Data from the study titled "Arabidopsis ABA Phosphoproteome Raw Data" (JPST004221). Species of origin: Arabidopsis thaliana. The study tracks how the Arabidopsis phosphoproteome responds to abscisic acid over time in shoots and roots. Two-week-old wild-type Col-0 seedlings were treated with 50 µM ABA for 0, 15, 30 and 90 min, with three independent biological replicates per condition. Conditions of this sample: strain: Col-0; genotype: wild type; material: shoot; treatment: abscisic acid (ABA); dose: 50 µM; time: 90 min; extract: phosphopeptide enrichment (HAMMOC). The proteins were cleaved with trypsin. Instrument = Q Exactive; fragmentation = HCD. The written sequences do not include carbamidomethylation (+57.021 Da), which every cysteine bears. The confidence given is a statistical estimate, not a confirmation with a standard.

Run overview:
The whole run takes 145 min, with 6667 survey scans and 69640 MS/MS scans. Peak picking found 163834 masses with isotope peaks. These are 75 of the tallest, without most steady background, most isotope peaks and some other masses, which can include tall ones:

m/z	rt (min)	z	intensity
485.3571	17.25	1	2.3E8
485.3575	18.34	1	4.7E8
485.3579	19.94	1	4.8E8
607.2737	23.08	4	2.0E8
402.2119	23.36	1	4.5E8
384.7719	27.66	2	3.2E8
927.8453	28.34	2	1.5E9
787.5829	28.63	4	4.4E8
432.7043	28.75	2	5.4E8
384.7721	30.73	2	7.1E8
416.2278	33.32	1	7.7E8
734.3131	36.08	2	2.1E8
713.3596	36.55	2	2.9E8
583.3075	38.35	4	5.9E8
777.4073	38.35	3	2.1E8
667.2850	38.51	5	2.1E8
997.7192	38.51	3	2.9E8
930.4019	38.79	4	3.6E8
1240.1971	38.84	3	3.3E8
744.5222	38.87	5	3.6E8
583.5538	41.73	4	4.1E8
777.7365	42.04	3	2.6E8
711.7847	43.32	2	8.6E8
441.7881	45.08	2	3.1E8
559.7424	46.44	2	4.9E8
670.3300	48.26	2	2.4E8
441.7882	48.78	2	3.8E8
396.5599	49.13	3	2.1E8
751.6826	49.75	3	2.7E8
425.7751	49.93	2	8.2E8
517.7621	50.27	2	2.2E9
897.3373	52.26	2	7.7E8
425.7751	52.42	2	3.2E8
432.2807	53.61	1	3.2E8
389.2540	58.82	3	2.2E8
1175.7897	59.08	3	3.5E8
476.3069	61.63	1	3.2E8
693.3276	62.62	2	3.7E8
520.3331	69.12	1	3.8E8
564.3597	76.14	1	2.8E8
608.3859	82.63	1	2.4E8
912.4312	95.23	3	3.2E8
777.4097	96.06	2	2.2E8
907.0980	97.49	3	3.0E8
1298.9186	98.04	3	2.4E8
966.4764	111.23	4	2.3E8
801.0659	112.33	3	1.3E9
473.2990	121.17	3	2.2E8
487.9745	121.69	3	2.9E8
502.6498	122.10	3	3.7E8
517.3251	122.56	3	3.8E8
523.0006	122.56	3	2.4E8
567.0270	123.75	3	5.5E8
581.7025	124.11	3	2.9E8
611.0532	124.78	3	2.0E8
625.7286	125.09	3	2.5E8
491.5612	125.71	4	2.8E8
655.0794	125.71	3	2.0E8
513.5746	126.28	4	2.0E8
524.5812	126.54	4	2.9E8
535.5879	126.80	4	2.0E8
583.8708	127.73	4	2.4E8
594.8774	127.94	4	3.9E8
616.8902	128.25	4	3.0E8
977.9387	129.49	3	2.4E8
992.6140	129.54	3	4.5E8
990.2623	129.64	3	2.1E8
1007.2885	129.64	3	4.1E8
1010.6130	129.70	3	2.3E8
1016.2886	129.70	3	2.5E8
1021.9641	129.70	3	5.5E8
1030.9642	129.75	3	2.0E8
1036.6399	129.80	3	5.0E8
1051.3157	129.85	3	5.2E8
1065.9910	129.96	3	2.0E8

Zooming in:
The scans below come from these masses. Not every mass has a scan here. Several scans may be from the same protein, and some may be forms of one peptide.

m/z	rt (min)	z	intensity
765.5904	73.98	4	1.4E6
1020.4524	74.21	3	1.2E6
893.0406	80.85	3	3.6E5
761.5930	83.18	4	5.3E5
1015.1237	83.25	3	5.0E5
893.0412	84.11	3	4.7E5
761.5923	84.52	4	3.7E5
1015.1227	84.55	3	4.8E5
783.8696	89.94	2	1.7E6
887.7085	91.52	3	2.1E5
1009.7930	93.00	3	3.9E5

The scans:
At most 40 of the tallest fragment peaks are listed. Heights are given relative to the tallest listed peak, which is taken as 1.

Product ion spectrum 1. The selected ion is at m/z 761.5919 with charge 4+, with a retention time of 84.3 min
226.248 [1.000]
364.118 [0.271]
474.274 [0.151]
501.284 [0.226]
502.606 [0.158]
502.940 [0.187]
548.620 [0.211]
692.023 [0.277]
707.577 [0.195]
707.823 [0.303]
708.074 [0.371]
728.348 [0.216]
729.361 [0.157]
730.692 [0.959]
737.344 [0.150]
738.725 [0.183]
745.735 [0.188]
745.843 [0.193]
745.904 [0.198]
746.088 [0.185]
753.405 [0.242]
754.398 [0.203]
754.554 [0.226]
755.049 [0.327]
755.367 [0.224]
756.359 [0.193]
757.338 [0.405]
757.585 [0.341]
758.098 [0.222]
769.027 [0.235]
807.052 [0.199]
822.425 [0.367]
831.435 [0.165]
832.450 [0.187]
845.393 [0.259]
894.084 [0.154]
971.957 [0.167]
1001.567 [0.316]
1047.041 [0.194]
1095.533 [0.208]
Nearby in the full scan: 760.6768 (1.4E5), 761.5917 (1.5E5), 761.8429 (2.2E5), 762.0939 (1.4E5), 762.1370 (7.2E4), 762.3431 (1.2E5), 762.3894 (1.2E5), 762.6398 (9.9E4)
Assigned peaks:
y14 2+: 753.405
y14 3+: 502.606
y20 2+: 1095.533
y20 3+: 730.692
y21 3+ +D: 769.027
y22 3+ +N: 807.052
y24 3+ +FN: 894.084
y25 4+ +M[+15.9949]: 707.577
b3 +TDM[+15.9949]: 364.118
y16-H3PO4 2+: 831.435
p-NH3 4+: 757.338
y14 3+ isotope: 502.940
y25 4+ isotope: 707.823
y25 4+ 2nd isotope: 708.074
p-NH3 4+ isotope: 757.585
Likeliest peptide: TDM[+15.9949]FNNDPSFVSS[+79.9663]PHSTGIPGSMRPLR (low); alternatively TDM[+15.9949]FNNDPSFVS[+79.9663]SPHSTGIPGSMRPLR (very low)
The peaks do not settle the modification site.

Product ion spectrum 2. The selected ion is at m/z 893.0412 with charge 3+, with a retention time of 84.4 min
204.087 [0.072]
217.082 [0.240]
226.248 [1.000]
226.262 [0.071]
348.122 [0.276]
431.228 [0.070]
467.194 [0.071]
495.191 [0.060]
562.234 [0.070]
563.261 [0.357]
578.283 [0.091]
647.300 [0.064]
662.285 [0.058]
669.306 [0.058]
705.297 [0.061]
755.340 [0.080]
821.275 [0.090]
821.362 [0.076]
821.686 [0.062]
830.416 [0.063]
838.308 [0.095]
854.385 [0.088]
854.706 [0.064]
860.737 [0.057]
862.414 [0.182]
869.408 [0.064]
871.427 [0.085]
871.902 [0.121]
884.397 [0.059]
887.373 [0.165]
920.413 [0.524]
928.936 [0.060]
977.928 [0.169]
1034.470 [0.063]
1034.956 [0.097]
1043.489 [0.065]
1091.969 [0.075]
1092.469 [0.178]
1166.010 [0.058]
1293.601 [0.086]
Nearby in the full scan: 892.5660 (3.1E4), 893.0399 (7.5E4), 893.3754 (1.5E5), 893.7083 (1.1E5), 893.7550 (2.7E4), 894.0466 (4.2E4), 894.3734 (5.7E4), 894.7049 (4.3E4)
Assigned peaks:
y5: 563.261
y11 2+: 578.283
y13 2+ +SS[+79.9663]: 705.297
y17 2+: 920.413
y18 2+ +D: 977.928
y20 2+ +NN: 1091.969
b2 +TD: 217.082
b3 +M: 348.122
b4 +F: 495.191
b7 +NND: 838.308
y17-H3PO4 2+: 871.427
y18-H3PO4 2+: 928.936
b7-NH3: 821.275
a4: 467.194
p-NH3 3+: 887.373
int. PSFV: 431.228
y20 2+ isotope: 1092.469
Likeliest peptide: TDMFNNDPSFVSS[+79.9663]PHSTGIPGSM[+15.9949]R (low); alternatively TDMFNNDPSFVS[+79.9663]SPHSTGIPGSM[+15.9949]R (very low)
The peaks do not settle the modification site.

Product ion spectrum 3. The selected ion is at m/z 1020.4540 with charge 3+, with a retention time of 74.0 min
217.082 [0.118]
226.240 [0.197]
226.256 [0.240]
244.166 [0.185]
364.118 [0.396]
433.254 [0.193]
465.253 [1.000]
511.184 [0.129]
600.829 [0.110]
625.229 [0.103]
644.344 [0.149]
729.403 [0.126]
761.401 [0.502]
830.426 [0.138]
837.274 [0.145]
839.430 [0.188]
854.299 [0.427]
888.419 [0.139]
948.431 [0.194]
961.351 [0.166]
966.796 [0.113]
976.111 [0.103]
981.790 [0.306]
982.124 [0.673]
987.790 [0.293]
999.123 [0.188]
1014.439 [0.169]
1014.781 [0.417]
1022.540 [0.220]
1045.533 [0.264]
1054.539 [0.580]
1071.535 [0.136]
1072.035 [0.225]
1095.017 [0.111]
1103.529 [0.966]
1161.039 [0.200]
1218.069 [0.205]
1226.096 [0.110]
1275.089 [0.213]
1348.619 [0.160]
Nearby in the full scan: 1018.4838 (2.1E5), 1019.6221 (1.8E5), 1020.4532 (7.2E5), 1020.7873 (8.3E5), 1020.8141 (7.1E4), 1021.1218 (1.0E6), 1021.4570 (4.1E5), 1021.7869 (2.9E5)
Assigned peaks:
y8 2+: 465.253
y11 2+ +TGI: 600.829
y12 2+ +S: 644.344
y14 2+ +PH: 761.401
y16 2+ +SS[+79.9663]: 888.419
y20 2+: 1103.529
y21 2+ +D: 1161.039
y22 2+ +N: 1218.069
y23 2+ +N: 1275.089
y24 2+ +F: 1348.619
y25 3+ +M[+15.9949]: 948.431
b2 +TD: 217.082
b3 +M[+15.9949]: 364.118
b4 +F: 511.184
b5 +N: 625.229
b7 +ND: 854.299
y8-CH4SO 2+: 433.254
y14-CH4SO 2+: 729.403
y16-H3PO4 2+: 839.430
y20-H3PO4 2+: 1054.539
y20-CH4SO 2+: 1071.535
y20-NH3 2+: 1095.017
y23-H3PO4 2+: 1226.096
b7-NH3: 837.274
p-H3PO4 3+: 987.790
p-CH4SO 3+: 999.123
p-H2O 3+: 1014.439
p-NH3 3+: 1014.781
y20-CH4SO 2+ isotope: 1072.035
Likeliest peptide: TDM[+15.9949]FNNDPSFVSS[+79.9663]PHSTGIPGSM[+15.9949]RPLR (medium); alternatively TDM[+15.9949]FNNDPSFVS[+79.9663]SPHSTGIPGSM[+15.9949]RPLR (very low)
The peaks do not settle the modification site.

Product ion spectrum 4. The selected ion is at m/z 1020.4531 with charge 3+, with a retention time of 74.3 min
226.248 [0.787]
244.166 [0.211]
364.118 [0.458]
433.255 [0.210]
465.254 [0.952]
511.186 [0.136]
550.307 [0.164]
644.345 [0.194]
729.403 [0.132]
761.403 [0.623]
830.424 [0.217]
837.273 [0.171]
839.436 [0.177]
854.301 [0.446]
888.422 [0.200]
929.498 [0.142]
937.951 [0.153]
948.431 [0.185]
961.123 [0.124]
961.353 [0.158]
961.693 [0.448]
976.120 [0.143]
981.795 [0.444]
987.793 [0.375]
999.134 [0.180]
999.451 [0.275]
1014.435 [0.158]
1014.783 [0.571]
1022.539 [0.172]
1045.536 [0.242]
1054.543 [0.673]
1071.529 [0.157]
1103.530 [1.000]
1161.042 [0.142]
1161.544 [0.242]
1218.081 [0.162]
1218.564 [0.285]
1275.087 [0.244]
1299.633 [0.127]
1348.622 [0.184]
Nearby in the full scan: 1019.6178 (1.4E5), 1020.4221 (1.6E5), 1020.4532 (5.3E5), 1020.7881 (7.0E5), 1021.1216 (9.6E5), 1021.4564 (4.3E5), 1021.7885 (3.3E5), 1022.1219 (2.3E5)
Assigned peaks:
y8: 929.498
y8 2+: 465.254
y10 2+ +GI: 550.307
y12 2+ +ST: 644.345
y14 2+ +PH: 761.403
y16 2+ +SS[+79.9663]: 888.422
y17 2+ +V: 937.951
y20 2+ +PSF: 1103.530
y21 2+ +D: 1161.042
y23 2+ +NN: 1275.087
y24 2+ +F: 1348.622
y25 3+ +M[+15.9949]: 948.431
b3 +TDM[+15.9949]: 364.118
b4 +F: 511.186
b7 +NND: 854.301
y8-CH4SO 2+: 433.255
y14-CH4SO 2+: 729.403
y16-H3PO4 2+: 839.436
y20-H3PO4 2+: 1054.543
y20-CH4SO 2+: 1071.529
y24-H3PO4 2+: 1299.633
b7-NH3: 837.273
p-H3PO4 3+: 987.793
p-NH3 3+: 1014.783
y21 2+ isotope: 1161.544
Likeliest peptide: TDM[+15.9949]FNNDPSFVSS[+79.9663]PHSTGIPGSM[+15.9949]RPLR (medium); alternatively TDM[+15.9949]FNNDPSFVS[+79.9663]SPHSTGIPGSM[+15.9949]RPLR (very low)
The peaks do not settle the modification site.

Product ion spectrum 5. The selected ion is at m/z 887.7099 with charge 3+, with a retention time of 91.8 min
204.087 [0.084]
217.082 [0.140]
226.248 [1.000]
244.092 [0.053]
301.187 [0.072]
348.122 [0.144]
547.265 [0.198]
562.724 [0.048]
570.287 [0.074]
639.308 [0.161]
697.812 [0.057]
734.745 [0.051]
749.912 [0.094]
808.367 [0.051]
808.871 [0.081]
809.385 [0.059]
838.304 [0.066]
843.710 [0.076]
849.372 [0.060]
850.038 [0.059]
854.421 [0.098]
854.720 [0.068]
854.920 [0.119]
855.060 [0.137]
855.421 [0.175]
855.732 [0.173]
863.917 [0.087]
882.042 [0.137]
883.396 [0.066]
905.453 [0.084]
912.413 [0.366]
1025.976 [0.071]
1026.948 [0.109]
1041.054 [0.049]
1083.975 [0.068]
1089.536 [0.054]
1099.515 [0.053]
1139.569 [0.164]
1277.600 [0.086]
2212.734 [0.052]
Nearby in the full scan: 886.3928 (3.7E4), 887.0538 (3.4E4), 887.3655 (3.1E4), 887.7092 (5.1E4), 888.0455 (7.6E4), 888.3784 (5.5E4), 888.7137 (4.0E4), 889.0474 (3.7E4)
Assigned peaks:
y5: 547.265
y9: 905.453
y11 +PH: 1139.569
y11 2+: 570.287
y17 2+: 912.413
y19 2+ +ND: 1026.948
y20 2+ +N: 1083.975
b2 +TD: 217.082
b3 +M: 348.122
b7: 838.304
p-H3PO4 3+: 855.060
p-NH3 3+: 882.042
Likeliest peptide: TDMFNNDPSFVSS[+79.9663]PHSTGIPGSMR (medium); alternatively TDMFNNDPSFVS[+79.9663]SPHSTGIPGSMR (very low); alternatively TDMFNNDPS[+79.9663]FVSSPHSTGIPGSMR (very low)
The peaks do not settle the modification site.

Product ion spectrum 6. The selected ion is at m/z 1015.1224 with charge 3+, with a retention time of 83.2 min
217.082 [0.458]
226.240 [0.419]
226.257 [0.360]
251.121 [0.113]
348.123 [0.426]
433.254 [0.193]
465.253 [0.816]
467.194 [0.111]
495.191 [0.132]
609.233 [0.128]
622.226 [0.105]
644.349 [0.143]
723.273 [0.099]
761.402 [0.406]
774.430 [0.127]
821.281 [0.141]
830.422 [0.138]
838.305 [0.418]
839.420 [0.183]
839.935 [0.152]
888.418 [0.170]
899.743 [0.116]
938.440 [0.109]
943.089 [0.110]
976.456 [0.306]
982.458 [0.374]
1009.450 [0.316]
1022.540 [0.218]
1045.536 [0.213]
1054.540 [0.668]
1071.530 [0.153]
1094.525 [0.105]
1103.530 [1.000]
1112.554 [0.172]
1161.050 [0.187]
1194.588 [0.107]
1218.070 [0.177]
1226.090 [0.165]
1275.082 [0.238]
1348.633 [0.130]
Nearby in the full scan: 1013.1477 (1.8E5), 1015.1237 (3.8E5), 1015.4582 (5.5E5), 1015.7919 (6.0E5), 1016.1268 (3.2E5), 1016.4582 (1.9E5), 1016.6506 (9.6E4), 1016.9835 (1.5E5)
Assigned peaks:
y8 2+: 465.253
y12 2+: 644.349
y14 2+ +PH: 761.402
y16 2+ +SS[+79.9663]: 888.418
y20 2+: 1103.530
y21 2+ +D: 1161.050
y22 2+ +N: 1218.070
y23 2+ +N: 1275.082
y24 2+ +F: 1348.633
y25 3+ +M: 943.089
b2 +TD: 217.082
b3 +M: 348.123
b4 +F: 495.191
b5 +N: 609.233
b6 +N: 723.273
b7 +D: 838.305
y8-CH4SO 2+: 433.254
y20-H3PO4 2+: 1054.540
y20-CH4SO 2+: 1071.530
y20-H2O 2+: 1094.525
y23-H3PO4 2+: 1226.090
b7-NH3: 821.281
a4: 467.194
p-H3PO4 3+: 982.458
p-NH3 3+: 1009.450
Likeliest peptide: TDMFNNDPSFVSS[+79.9663]PHSTGIPGSM[+15.9949]RPLR (medium); alternatively TDMFNNDPSFVS[+79.9663]SPHSTGIPGSM[+15.9949]RPLR (very low)
The peaks do not settle the modification site.

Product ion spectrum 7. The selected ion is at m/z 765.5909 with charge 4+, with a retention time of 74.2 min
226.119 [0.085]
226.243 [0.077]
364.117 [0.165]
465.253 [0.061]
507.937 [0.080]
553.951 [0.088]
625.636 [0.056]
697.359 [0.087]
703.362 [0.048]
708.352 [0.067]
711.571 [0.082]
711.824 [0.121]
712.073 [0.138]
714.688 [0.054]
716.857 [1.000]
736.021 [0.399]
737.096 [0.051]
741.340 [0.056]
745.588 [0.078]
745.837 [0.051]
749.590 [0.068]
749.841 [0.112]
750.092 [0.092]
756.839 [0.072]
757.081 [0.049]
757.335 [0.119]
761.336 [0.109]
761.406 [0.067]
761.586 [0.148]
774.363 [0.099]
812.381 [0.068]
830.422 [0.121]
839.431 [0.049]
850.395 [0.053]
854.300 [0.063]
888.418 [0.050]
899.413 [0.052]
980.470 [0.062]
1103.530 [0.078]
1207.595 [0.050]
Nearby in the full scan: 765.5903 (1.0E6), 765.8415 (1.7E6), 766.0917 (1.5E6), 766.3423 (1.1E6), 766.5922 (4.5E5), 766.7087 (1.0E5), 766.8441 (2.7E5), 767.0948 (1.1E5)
Assigned peaks:
y8 2+: 465.253
y14 2+: 761.406
y14 3+: 507.937
y16 2+ +SS[+79.9663]: 888.418
y17 3+ +V: 625.636
y20 2+ +PSF: 1103.530
y20 3+: 736.021
y21 3+ +D: 774.363
y22 3+ +N: 812.381
y23 3+ +N: 850.395
y24 3+ +F: 899.413
y25 4+ +M[+15.9949]: 711.571
b3 +TDM[+15.9949]: 364.117
b7: 854.300
y16-H3PO4 2+: 839.431
p-CH4SO 4+: 749.590
p-NH3 4+: 761.336
y25 4+ isotope: 711.824
y25 4+ 2nd isotope: 712.073
p-CH4SO 4+ isotope: 749.841
p-CH4SO 4+ 2nd isotope: 750.092
p-NH3 4+ isotope: 761.586
Likeliest peptide: TDM[+15.9949]FNNDPSFVSS[+79.9663]PHSTGIPGSM[+15.9949]RPLR (medium); alternatively TDM[+15.9949]FNNDPSFVS[+79.9663]SPHSTGIPGSM[+15.9949]RPLR (very low)
The peaks do not settle the modification site.

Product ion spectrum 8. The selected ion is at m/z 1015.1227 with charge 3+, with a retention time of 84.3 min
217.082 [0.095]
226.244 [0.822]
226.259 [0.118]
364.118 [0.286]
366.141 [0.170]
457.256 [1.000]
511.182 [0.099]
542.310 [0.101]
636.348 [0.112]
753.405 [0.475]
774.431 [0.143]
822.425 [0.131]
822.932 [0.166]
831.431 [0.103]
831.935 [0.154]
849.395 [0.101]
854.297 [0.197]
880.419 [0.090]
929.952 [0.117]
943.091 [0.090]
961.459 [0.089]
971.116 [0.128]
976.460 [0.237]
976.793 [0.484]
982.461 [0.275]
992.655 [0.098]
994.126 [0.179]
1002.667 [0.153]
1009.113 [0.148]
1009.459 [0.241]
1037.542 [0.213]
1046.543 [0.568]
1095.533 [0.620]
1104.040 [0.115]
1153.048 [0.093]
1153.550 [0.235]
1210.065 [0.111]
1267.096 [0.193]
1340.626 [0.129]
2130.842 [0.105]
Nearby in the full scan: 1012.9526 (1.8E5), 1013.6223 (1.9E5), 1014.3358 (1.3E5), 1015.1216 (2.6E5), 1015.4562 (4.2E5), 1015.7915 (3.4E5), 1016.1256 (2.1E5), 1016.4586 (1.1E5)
Assigned peaks:
y8 2+: 457.256
y10 2+ +GI: 542.310
y12 2+ +ST: 636.348
y14 2+ +PH: 753.405
y16 2+ +SS[+79.9663]: 880.419
y17 2+ +V: 929.952
y20 2+ +PSF: 1095.533
y21 2+ +D: 1153.048
y22 2+ +N: 1210.065
y23 2+ +N: 1267.096
y24 2+ +F: 1340.626
y25 3+ +M[+15.9949]: 943.091
b2 +TD: 217.082
b3 +M[+15.9949]: 364.118
b4 +F: 511.182
b7 +NND: 854.297
b19: 2130.842
y16-H3PO4 2+: 831.431
y20-H3PO4 2+: 1046.543
p-H3PO4 3+: 982.461
p-H2O 3+: 1009.113
y16-H3PO4 2+ isotope: 831.935
y21 2+ isotope: 1153.550
Likeliest peptide: TDM[+15.9949]FNNDPSFVSS[+79.9663]PHSTGIPGSMRPLR (medium); alternatively TDM[+15.9949]FNNDPSFVS[+79.9663]SPHSTGIPGSMRPLR (very low)
The peaks do not settle the modification site.

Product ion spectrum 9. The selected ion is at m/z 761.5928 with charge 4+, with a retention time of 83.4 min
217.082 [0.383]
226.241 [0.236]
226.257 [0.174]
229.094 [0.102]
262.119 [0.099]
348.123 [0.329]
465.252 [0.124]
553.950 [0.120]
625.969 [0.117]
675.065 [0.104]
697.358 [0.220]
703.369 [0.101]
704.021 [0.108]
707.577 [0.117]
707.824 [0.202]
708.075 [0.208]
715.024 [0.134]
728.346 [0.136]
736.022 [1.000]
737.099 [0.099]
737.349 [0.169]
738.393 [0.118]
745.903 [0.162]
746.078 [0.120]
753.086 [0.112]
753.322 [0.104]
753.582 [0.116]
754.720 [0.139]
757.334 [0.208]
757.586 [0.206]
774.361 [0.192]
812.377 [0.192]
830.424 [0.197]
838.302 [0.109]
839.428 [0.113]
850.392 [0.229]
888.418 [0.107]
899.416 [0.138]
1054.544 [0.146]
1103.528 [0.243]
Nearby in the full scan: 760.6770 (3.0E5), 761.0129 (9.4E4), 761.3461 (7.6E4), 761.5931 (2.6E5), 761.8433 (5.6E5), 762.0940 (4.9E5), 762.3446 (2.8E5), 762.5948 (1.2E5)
Assigned peaks:
y8 2+: 465.252
y16 2+: 888.418
y20 2+: 1103.528
y20 3+: 736.022
y21 3+ +D: 774.361
y22 3+ +N: 812.377
y23 3+ +N: 850.392
y24 3+ +F: 899.416
y25 4+ +M: 707.577
b2 +TD: 217.082
b3 +M: 348.123
b7: 838.302
y16-H3PO4 2+: 839.428
y20-H3PO4 2+: 1054.544
p-H3PO4 4+: 737.099
p-NH3 4+: 757.334
int. NN: 229.094
int. FN: 262.119
y25 4+ isotope: 707.824
y25 4+ 2nd isotope: 708.075
p-H3PO4 4+ isotope: 737.349
p-NH3 4+ isotope: 757.586
Likeliest peptide: TDMFNNDPSFVSS[+79.9663]PHSTGIPGSM[+15.9949]RPLR (low); alternatively TDMFNNDPSFVS[+79.9663]SPHSTGIPGSM[+15.9949]RPLR (very low); alternatively TDMFNNDPSFVSSPHS[+79.9663]TGIPGSM[+15.9949]RPLR (very low)
The peaks do not settle the modification site.

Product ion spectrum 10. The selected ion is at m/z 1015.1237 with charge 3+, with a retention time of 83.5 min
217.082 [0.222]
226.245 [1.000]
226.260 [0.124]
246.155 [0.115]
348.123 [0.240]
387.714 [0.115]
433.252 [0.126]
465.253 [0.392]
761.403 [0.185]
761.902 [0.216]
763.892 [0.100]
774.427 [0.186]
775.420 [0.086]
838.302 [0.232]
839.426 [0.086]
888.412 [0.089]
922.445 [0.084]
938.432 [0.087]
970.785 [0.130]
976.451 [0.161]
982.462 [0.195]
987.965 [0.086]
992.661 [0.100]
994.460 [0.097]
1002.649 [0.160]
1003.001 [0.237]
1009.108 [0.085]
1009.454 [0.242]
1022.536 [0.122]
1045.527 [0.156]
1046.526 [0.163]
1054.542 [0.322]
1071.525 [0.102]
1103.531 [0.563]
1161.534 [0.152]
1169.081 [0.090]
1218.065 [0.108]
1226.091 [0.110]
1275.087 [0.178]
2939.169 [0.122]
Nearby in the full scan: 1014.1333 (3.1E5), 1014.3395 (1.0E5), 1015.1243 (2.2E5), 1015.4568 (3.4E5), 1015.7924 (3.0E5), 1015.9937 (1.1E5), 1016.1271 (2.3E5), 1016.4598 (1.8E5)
Assigned peaks:
y6: 775.420
y8 2+ +PG: 465.253
y14 2+: 761.403
y16 2+ +SS[+79.9663]: 888.412
y20 2+: 1103.531
y22 2+ +ND: 1218.065
y23 2+ +N: 1275.087
b2 +TD: 217.082
b3 +M: 348.123
b7: 838.302
y8-CH4SO 2+: 433.252
y16-H3PO4 2+: 839.426
y20-H3PO4 2+: 1054.542
y20-CH4SO 2+: 1071.525
y22-H3PO4 2+: 1169.081
y23-H3PO4 2+: 1226.091
p-H3PO4 3+: 982.462
p-H2O 3+: 1009.108
p-NH3 3+: 1009.454
y14 2+ isotope: 761.902
Likeliest peptide: TDMFNNDPSFVSS[+79.9663]PHSTGIPGSM[+15.9949]RPLR (medium); alternatively TDMFNNDPSFVS[+79.9663]SPHSTGIPGSM[+15.9949]RPLR (very low)
The peaks do not settle the modification site.

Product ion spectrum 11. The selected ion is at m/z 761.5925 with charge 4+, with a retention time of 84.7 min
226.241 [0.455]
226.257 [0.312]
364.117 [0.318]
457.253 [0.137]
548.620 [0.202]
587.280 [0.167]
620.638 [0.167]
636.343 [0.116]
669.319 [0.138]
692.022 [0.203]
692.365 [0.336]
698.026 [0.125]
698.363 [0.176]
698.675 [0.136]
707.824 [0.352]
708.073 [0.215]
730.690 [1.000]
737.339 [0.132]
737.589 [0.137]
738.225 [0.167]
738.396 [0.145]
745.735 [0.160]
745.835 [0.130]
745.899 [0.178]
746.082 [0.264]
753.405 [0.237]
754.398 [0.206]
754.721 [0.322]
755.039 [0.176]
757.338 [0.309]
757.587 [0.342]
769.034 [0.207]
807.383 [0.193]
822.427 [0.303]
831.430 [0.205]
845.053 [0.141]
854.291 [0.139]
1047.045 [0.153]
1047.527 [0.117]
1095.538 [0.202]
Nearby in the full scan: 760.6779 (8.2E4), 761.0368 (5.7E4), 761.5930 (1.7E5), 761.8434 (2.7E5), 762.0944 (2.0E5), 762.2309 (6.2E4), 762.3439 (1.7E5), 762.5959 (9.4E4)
Assigned peaks:
y8 2+: 457.253
y12 2+: 636.343
y14 2+ +PH: 753.405
y16 3+ +SS[+79.9663]: 587.280
y18 3+ +FV: 669.319
y20 2+ +PS: 1095.538
y20 3+: 730.690
y21 3+ +D: 769.034
y23 3+ +NN: 845.053
b3 +TDM[+15.9949]: 364.117
b7: 854.291
y16-H3PO4 2+: 831.430
p-NH3 4+: 757.338
p-NH3 4+ isotope: 757.587
Likeliest peptide: TDM[+15.9949]FNNDPSFVSS[+79.9663]PHSTGIPGSMRPLR (medium); alternatively TDM[+15.9949]FNNDPSFVS[+79.9663]SPHSTGIPGSMRPLR (very low)
The peaks do not settle the modification site.

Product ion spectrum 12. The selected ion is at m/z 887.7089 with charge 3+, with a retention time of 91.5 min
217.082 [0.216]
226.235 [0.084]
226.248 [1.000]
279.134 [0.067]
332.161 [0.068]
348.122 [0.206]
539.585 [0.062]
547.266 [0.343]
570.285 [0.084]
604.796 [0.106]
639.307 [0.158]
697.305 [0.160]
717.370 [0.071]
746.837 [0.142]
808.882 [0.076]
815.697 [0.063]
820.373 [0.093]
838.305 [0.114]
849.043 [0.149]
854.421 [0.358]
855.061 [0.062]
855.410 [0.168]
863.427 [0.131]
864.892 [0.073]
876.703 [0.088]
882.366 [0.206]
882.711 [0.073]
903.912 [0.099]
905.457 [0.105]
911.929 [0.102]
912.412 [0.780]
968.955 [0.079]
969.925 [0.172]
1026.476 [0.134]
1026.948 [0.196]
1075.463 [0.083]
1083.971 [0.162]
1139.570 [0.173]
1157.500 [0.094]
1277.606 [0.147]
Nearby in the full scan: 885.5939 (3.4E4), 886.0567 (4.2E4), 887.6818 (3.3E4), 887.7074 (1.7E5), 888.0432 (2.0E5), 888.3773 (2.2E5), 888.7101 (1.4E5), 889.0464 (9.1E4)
Assigned peaks:
y5: 547.266
y7 +GI: 717.370
y9 +ST: 905.457
y11 +PH: 1139.570
y11 2+: 570.285
y13 2+ +SS[+79.9663]: 697.305
y14 2+ +V: 746.837
y15 2+ +F: 820.373
y17 2+ +PS: 912.412
y18 2+ +D: 969.925
y19 2+ +N: 1026.948
y20 2+ +N: 1083.971
y21 2+ +F: 1157.500
b2 +TD: 217.082
b3 +M: 348.122
b7: 838.305
y12-H3PO4 2+: 604.796
y17-H3PO4 2+: 863.427
y20-NH3 2+: 1075.463
int. PSF: 332.161
Likeliest peptide: TDMFNNDPSFVSS[+79.9663]PHSTGIPGSMR (fairly high)

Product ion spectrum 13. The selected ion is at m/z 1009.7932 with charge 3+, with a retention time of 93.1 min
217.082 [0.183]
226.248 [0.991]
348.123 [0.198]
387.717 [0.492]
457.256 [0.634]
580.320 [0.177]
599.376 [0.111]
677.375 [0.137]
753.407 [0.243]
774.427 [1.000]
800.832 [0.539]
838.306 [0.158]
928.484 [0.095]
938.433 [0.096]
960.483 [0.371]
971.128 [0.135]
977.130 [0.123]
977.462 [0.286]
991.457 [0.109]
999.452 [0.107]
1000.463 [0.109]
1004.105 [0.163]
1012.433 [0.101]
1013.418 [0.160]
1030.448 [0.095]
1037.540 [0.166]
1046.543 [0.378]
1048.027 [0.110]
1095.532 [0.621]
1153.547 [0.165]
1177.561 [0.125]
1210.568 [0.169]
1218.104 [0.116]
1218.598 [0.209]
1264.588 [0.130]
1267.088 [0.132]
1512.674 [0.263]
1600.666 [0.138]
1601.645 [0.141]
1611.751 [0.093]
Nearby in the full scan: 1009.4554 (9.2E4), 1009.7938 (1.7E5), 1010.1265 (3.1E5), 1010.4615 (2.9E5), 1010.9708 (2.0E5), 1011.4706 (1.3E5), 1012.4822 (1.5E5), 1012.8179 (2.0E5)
Assigned peaks:
y8 2+: 457.256
y14 2+: 753.407
y20 2+: 1095.532
y23 2+ +NND: 1267.088
b2 +TD: 217.082
b3 +M: 348.123
b7: 838.306
y20-H3PO4 2+: 1046.543
y23-H3PO4 2+: 1218.104
p-H3PO4 3+: 977.130
p-NH3 3+: 1004.105
p-H3PO4 3+ isotope: 977.462
y23-H3PO4 2+ isotope: 1218.598
Likeliest peptide: TDMFNNDPSFVSS[+79.9663]PHSTGIPGSMRPLR (low); alternatively TDMFNNDPSFVS[+79.9663]SPHSTGIPGSMRPLR (very low); alternatively TDMFNNDPS[+79.9663]FVSSPHSTGIPGSMRPLR (very low)
The peaks do not settle the modification site.
Probably co-isolated: GFGFVTM[+15.9949]SSVDEAETAVEK (2+, m/z 1010.47): y9 991.457, y11 1177.561, y12 1264.588, y14 1512.674, y15 1611.751

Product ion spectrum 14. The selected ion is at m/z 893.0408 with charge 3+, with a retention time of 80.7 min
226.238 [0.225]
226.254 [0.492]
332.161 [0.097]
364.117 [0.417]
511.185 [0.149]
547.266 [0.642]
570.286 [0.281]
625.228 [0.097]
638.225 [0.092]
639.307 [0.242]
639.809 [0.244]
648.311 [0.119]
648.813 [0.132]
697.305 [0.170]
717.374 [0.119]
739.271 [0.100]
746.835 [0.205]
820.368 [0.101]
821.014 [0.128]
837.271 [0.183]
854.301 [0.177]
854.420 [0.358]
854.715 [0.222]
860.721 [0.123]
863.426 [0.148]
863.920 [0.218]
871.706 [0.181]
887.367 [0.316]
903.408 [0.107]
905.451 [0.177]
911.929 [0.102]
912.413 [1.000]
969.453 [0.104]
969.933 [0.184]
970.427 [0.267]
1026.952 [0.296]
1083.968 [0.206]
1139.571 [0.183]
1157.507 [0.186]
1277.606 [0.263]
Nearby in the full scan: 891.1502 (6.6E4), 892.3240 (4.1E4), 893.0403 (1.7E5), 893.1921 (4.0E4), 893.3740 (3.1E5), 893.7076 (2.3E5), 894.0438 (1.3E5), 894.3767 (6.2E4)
Relative to scan 12, this peptide measures about 16.00 Da heavier. Shared peaks include scan 12's y13 2+, y14 2+, y15 2+, y17 2+, y18 2+, y19 2+, y20 2+ and y21 2+. Shifted by that mass: scan 12's b3 to 364.117, b7 to 854.301.
Assigned peaks:
y5: 547.266
y7 +GI: 717.374
y9 +ST: 905.451
y11 +PH: 1139.571
y11 2+: 570.286
y13 2+ +SS[+79.9663]: 697.305
y14 2+ +V: 746.835
y15 2+ +F: 820.368
y17 2+ +PS: 912.413
y18 2+ +D: 969.933
y19 2+ +N: 1026.952
y20 2+ +N: 1083.968
y21 2+ +F: 1157.507
y22 3+ +M[+15.9949]: 821.014
b3 +TDM[+15.9949]: 364.117
b4 +F: 511.185
b5 +N: 625.228
b6 +N: 739.271
b7 +D: 854.301
y13-H3PO4 2+: 648.311
y17-H3PO4 2+: 863.426
y17-H2O 2+: 903.408
b7-NH3: 837.271
p-CH4SO 3+: 871.706
p-NH3 3+: 887.367
int. PSF: 332.161
y13-H3PO4 2+ isotope: 648.813
y17-H3PO4 2+ isotope: 863.920
y18 2+ isotope: 970.427
Likeliest peptide: TDM[+15.9949]FNNDPSFVSS[+79.9663]PHSTGIPGSMR (medium); alternatively TDM[+15.9949]FNNDPSFVS[+79.9663]SPHSTGIPGSMR (very low)
The peaks do not settle the modification site.

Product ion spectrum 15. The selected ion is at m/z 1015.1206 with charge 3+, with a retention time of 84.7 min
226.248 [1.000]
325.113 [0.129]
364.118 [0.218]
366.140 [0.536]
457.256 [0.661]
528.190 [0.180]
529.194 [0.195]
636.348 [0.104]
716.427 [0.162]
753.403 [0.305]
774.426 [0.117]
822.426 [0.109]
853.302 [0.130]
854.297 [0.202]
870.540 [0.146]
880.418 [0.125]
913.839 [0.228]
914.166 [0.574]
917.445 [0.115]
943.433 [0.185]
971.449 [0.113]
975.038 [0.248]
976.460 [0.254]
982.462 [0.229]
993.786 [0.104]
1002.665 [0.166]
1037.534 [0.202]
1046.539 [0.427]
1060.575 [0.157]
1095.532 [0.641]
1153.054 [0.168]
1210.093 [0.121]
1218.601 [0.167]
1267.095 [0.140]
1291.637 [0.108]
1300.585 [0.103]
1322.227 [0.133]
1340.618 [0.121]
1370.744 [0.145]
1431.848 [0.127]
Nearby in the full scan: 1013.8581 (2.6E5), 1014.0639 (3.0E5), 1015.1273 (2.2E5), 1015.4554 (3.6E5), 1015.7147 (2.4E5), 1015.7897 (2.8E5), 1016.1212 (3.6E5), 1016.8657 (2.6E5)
Assigned peaks:
y8 2+: 457.256
y12 2+: 636.348
y14 2+ +PH: 753.403
y16 2+ +SS[+79.9663]: 880.418
y20 2+: 1095.532
y21 2+ +D: 1153.054
y23 2+ +NN: 1267.095
y24 2+ +F: 1340.618
b3 +TDM[+15.9949]: 364.118
b7: 854.297
y20-H3PO4 2+: 1046.539
y24-H3PO4 2+: 1291.637
p-H3PO4 3+: 982.462
p-CH4SO 3+: 993.786
Likeliest peptide: TDM[+15.9949]FNNDPSFVSS[+79.9663]PHSTGIPGSMRPLR (medium); alternatively TDM[+15.9949]FNNDPSFVS[+79.9663]SPHSTGIPGSMRPLR (very low)
The peaks do not settle the modification site.

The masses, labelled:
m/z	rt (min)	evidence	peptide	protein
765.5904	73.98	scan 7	TDM[+15.9949]FNNDPSFVSS[+79.9663]PHSTGIPGSM[+15.9949]RPLR (site uncertain)	FPA
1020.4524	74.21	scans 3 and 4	TDM[+15.9949]FNNDPSFVSS[+79.9663]PHSTGIPGSM[+15.9949]RPLR (site uncertain)	FPA
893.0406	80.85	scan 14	TDM[+15.9949]FNNDPSFVSS[+79.9663]PHSTGIPGSMR (site uncertain)	FPA
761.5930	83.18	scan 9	TDMFNNDPSFVSS[+79.9663]PHSTGIPGSM[+15.9949]RPLR (site uncertain)	FPA
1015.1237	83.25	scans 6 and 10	TDMFNNDPSFVSS[+79.9663]PHSTGIPGSM[+15.9949]RPLR (site uncertain)	FPA
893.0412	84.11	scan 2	TDMFNNDPSFVSS[+79.9663]PHSTGIPGSM[+15.9949]R (uncertain)	FPA, if the peptide is right
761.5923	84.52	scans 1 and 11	TDM[+15.9949]FNNDPSFVSS[+79.9663]PHSTGIPGSMRPLR (site uncertain)	FPA
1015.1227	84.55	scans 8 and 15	TDM[+15.9949]FNNDPSFVSS[+79.9663]PHSTGIPGSMRPLR (site uncertain)	FPA
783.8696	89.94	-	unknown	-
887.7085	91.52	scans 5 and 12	TDMFNNDPSFVSS[+79.9663]PHSTGIPGSMR	FPA
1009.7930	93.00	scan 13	TDMFNNDPSFVSS[+79.9663]PHSTGIPGSMRPLR (only a guess)	FPA, if the peptide is right

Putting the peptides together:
- Scans 3, 4, 5, 6, 7, 8, 9, 10, 11, 12, 14 and 15: 2 peptides of Flowering time control protein FPA (FPA, Q8LPQ9). These scans cover residues 301-327 of its 901 residues. Scans 1, 2 and 13 may belong here too.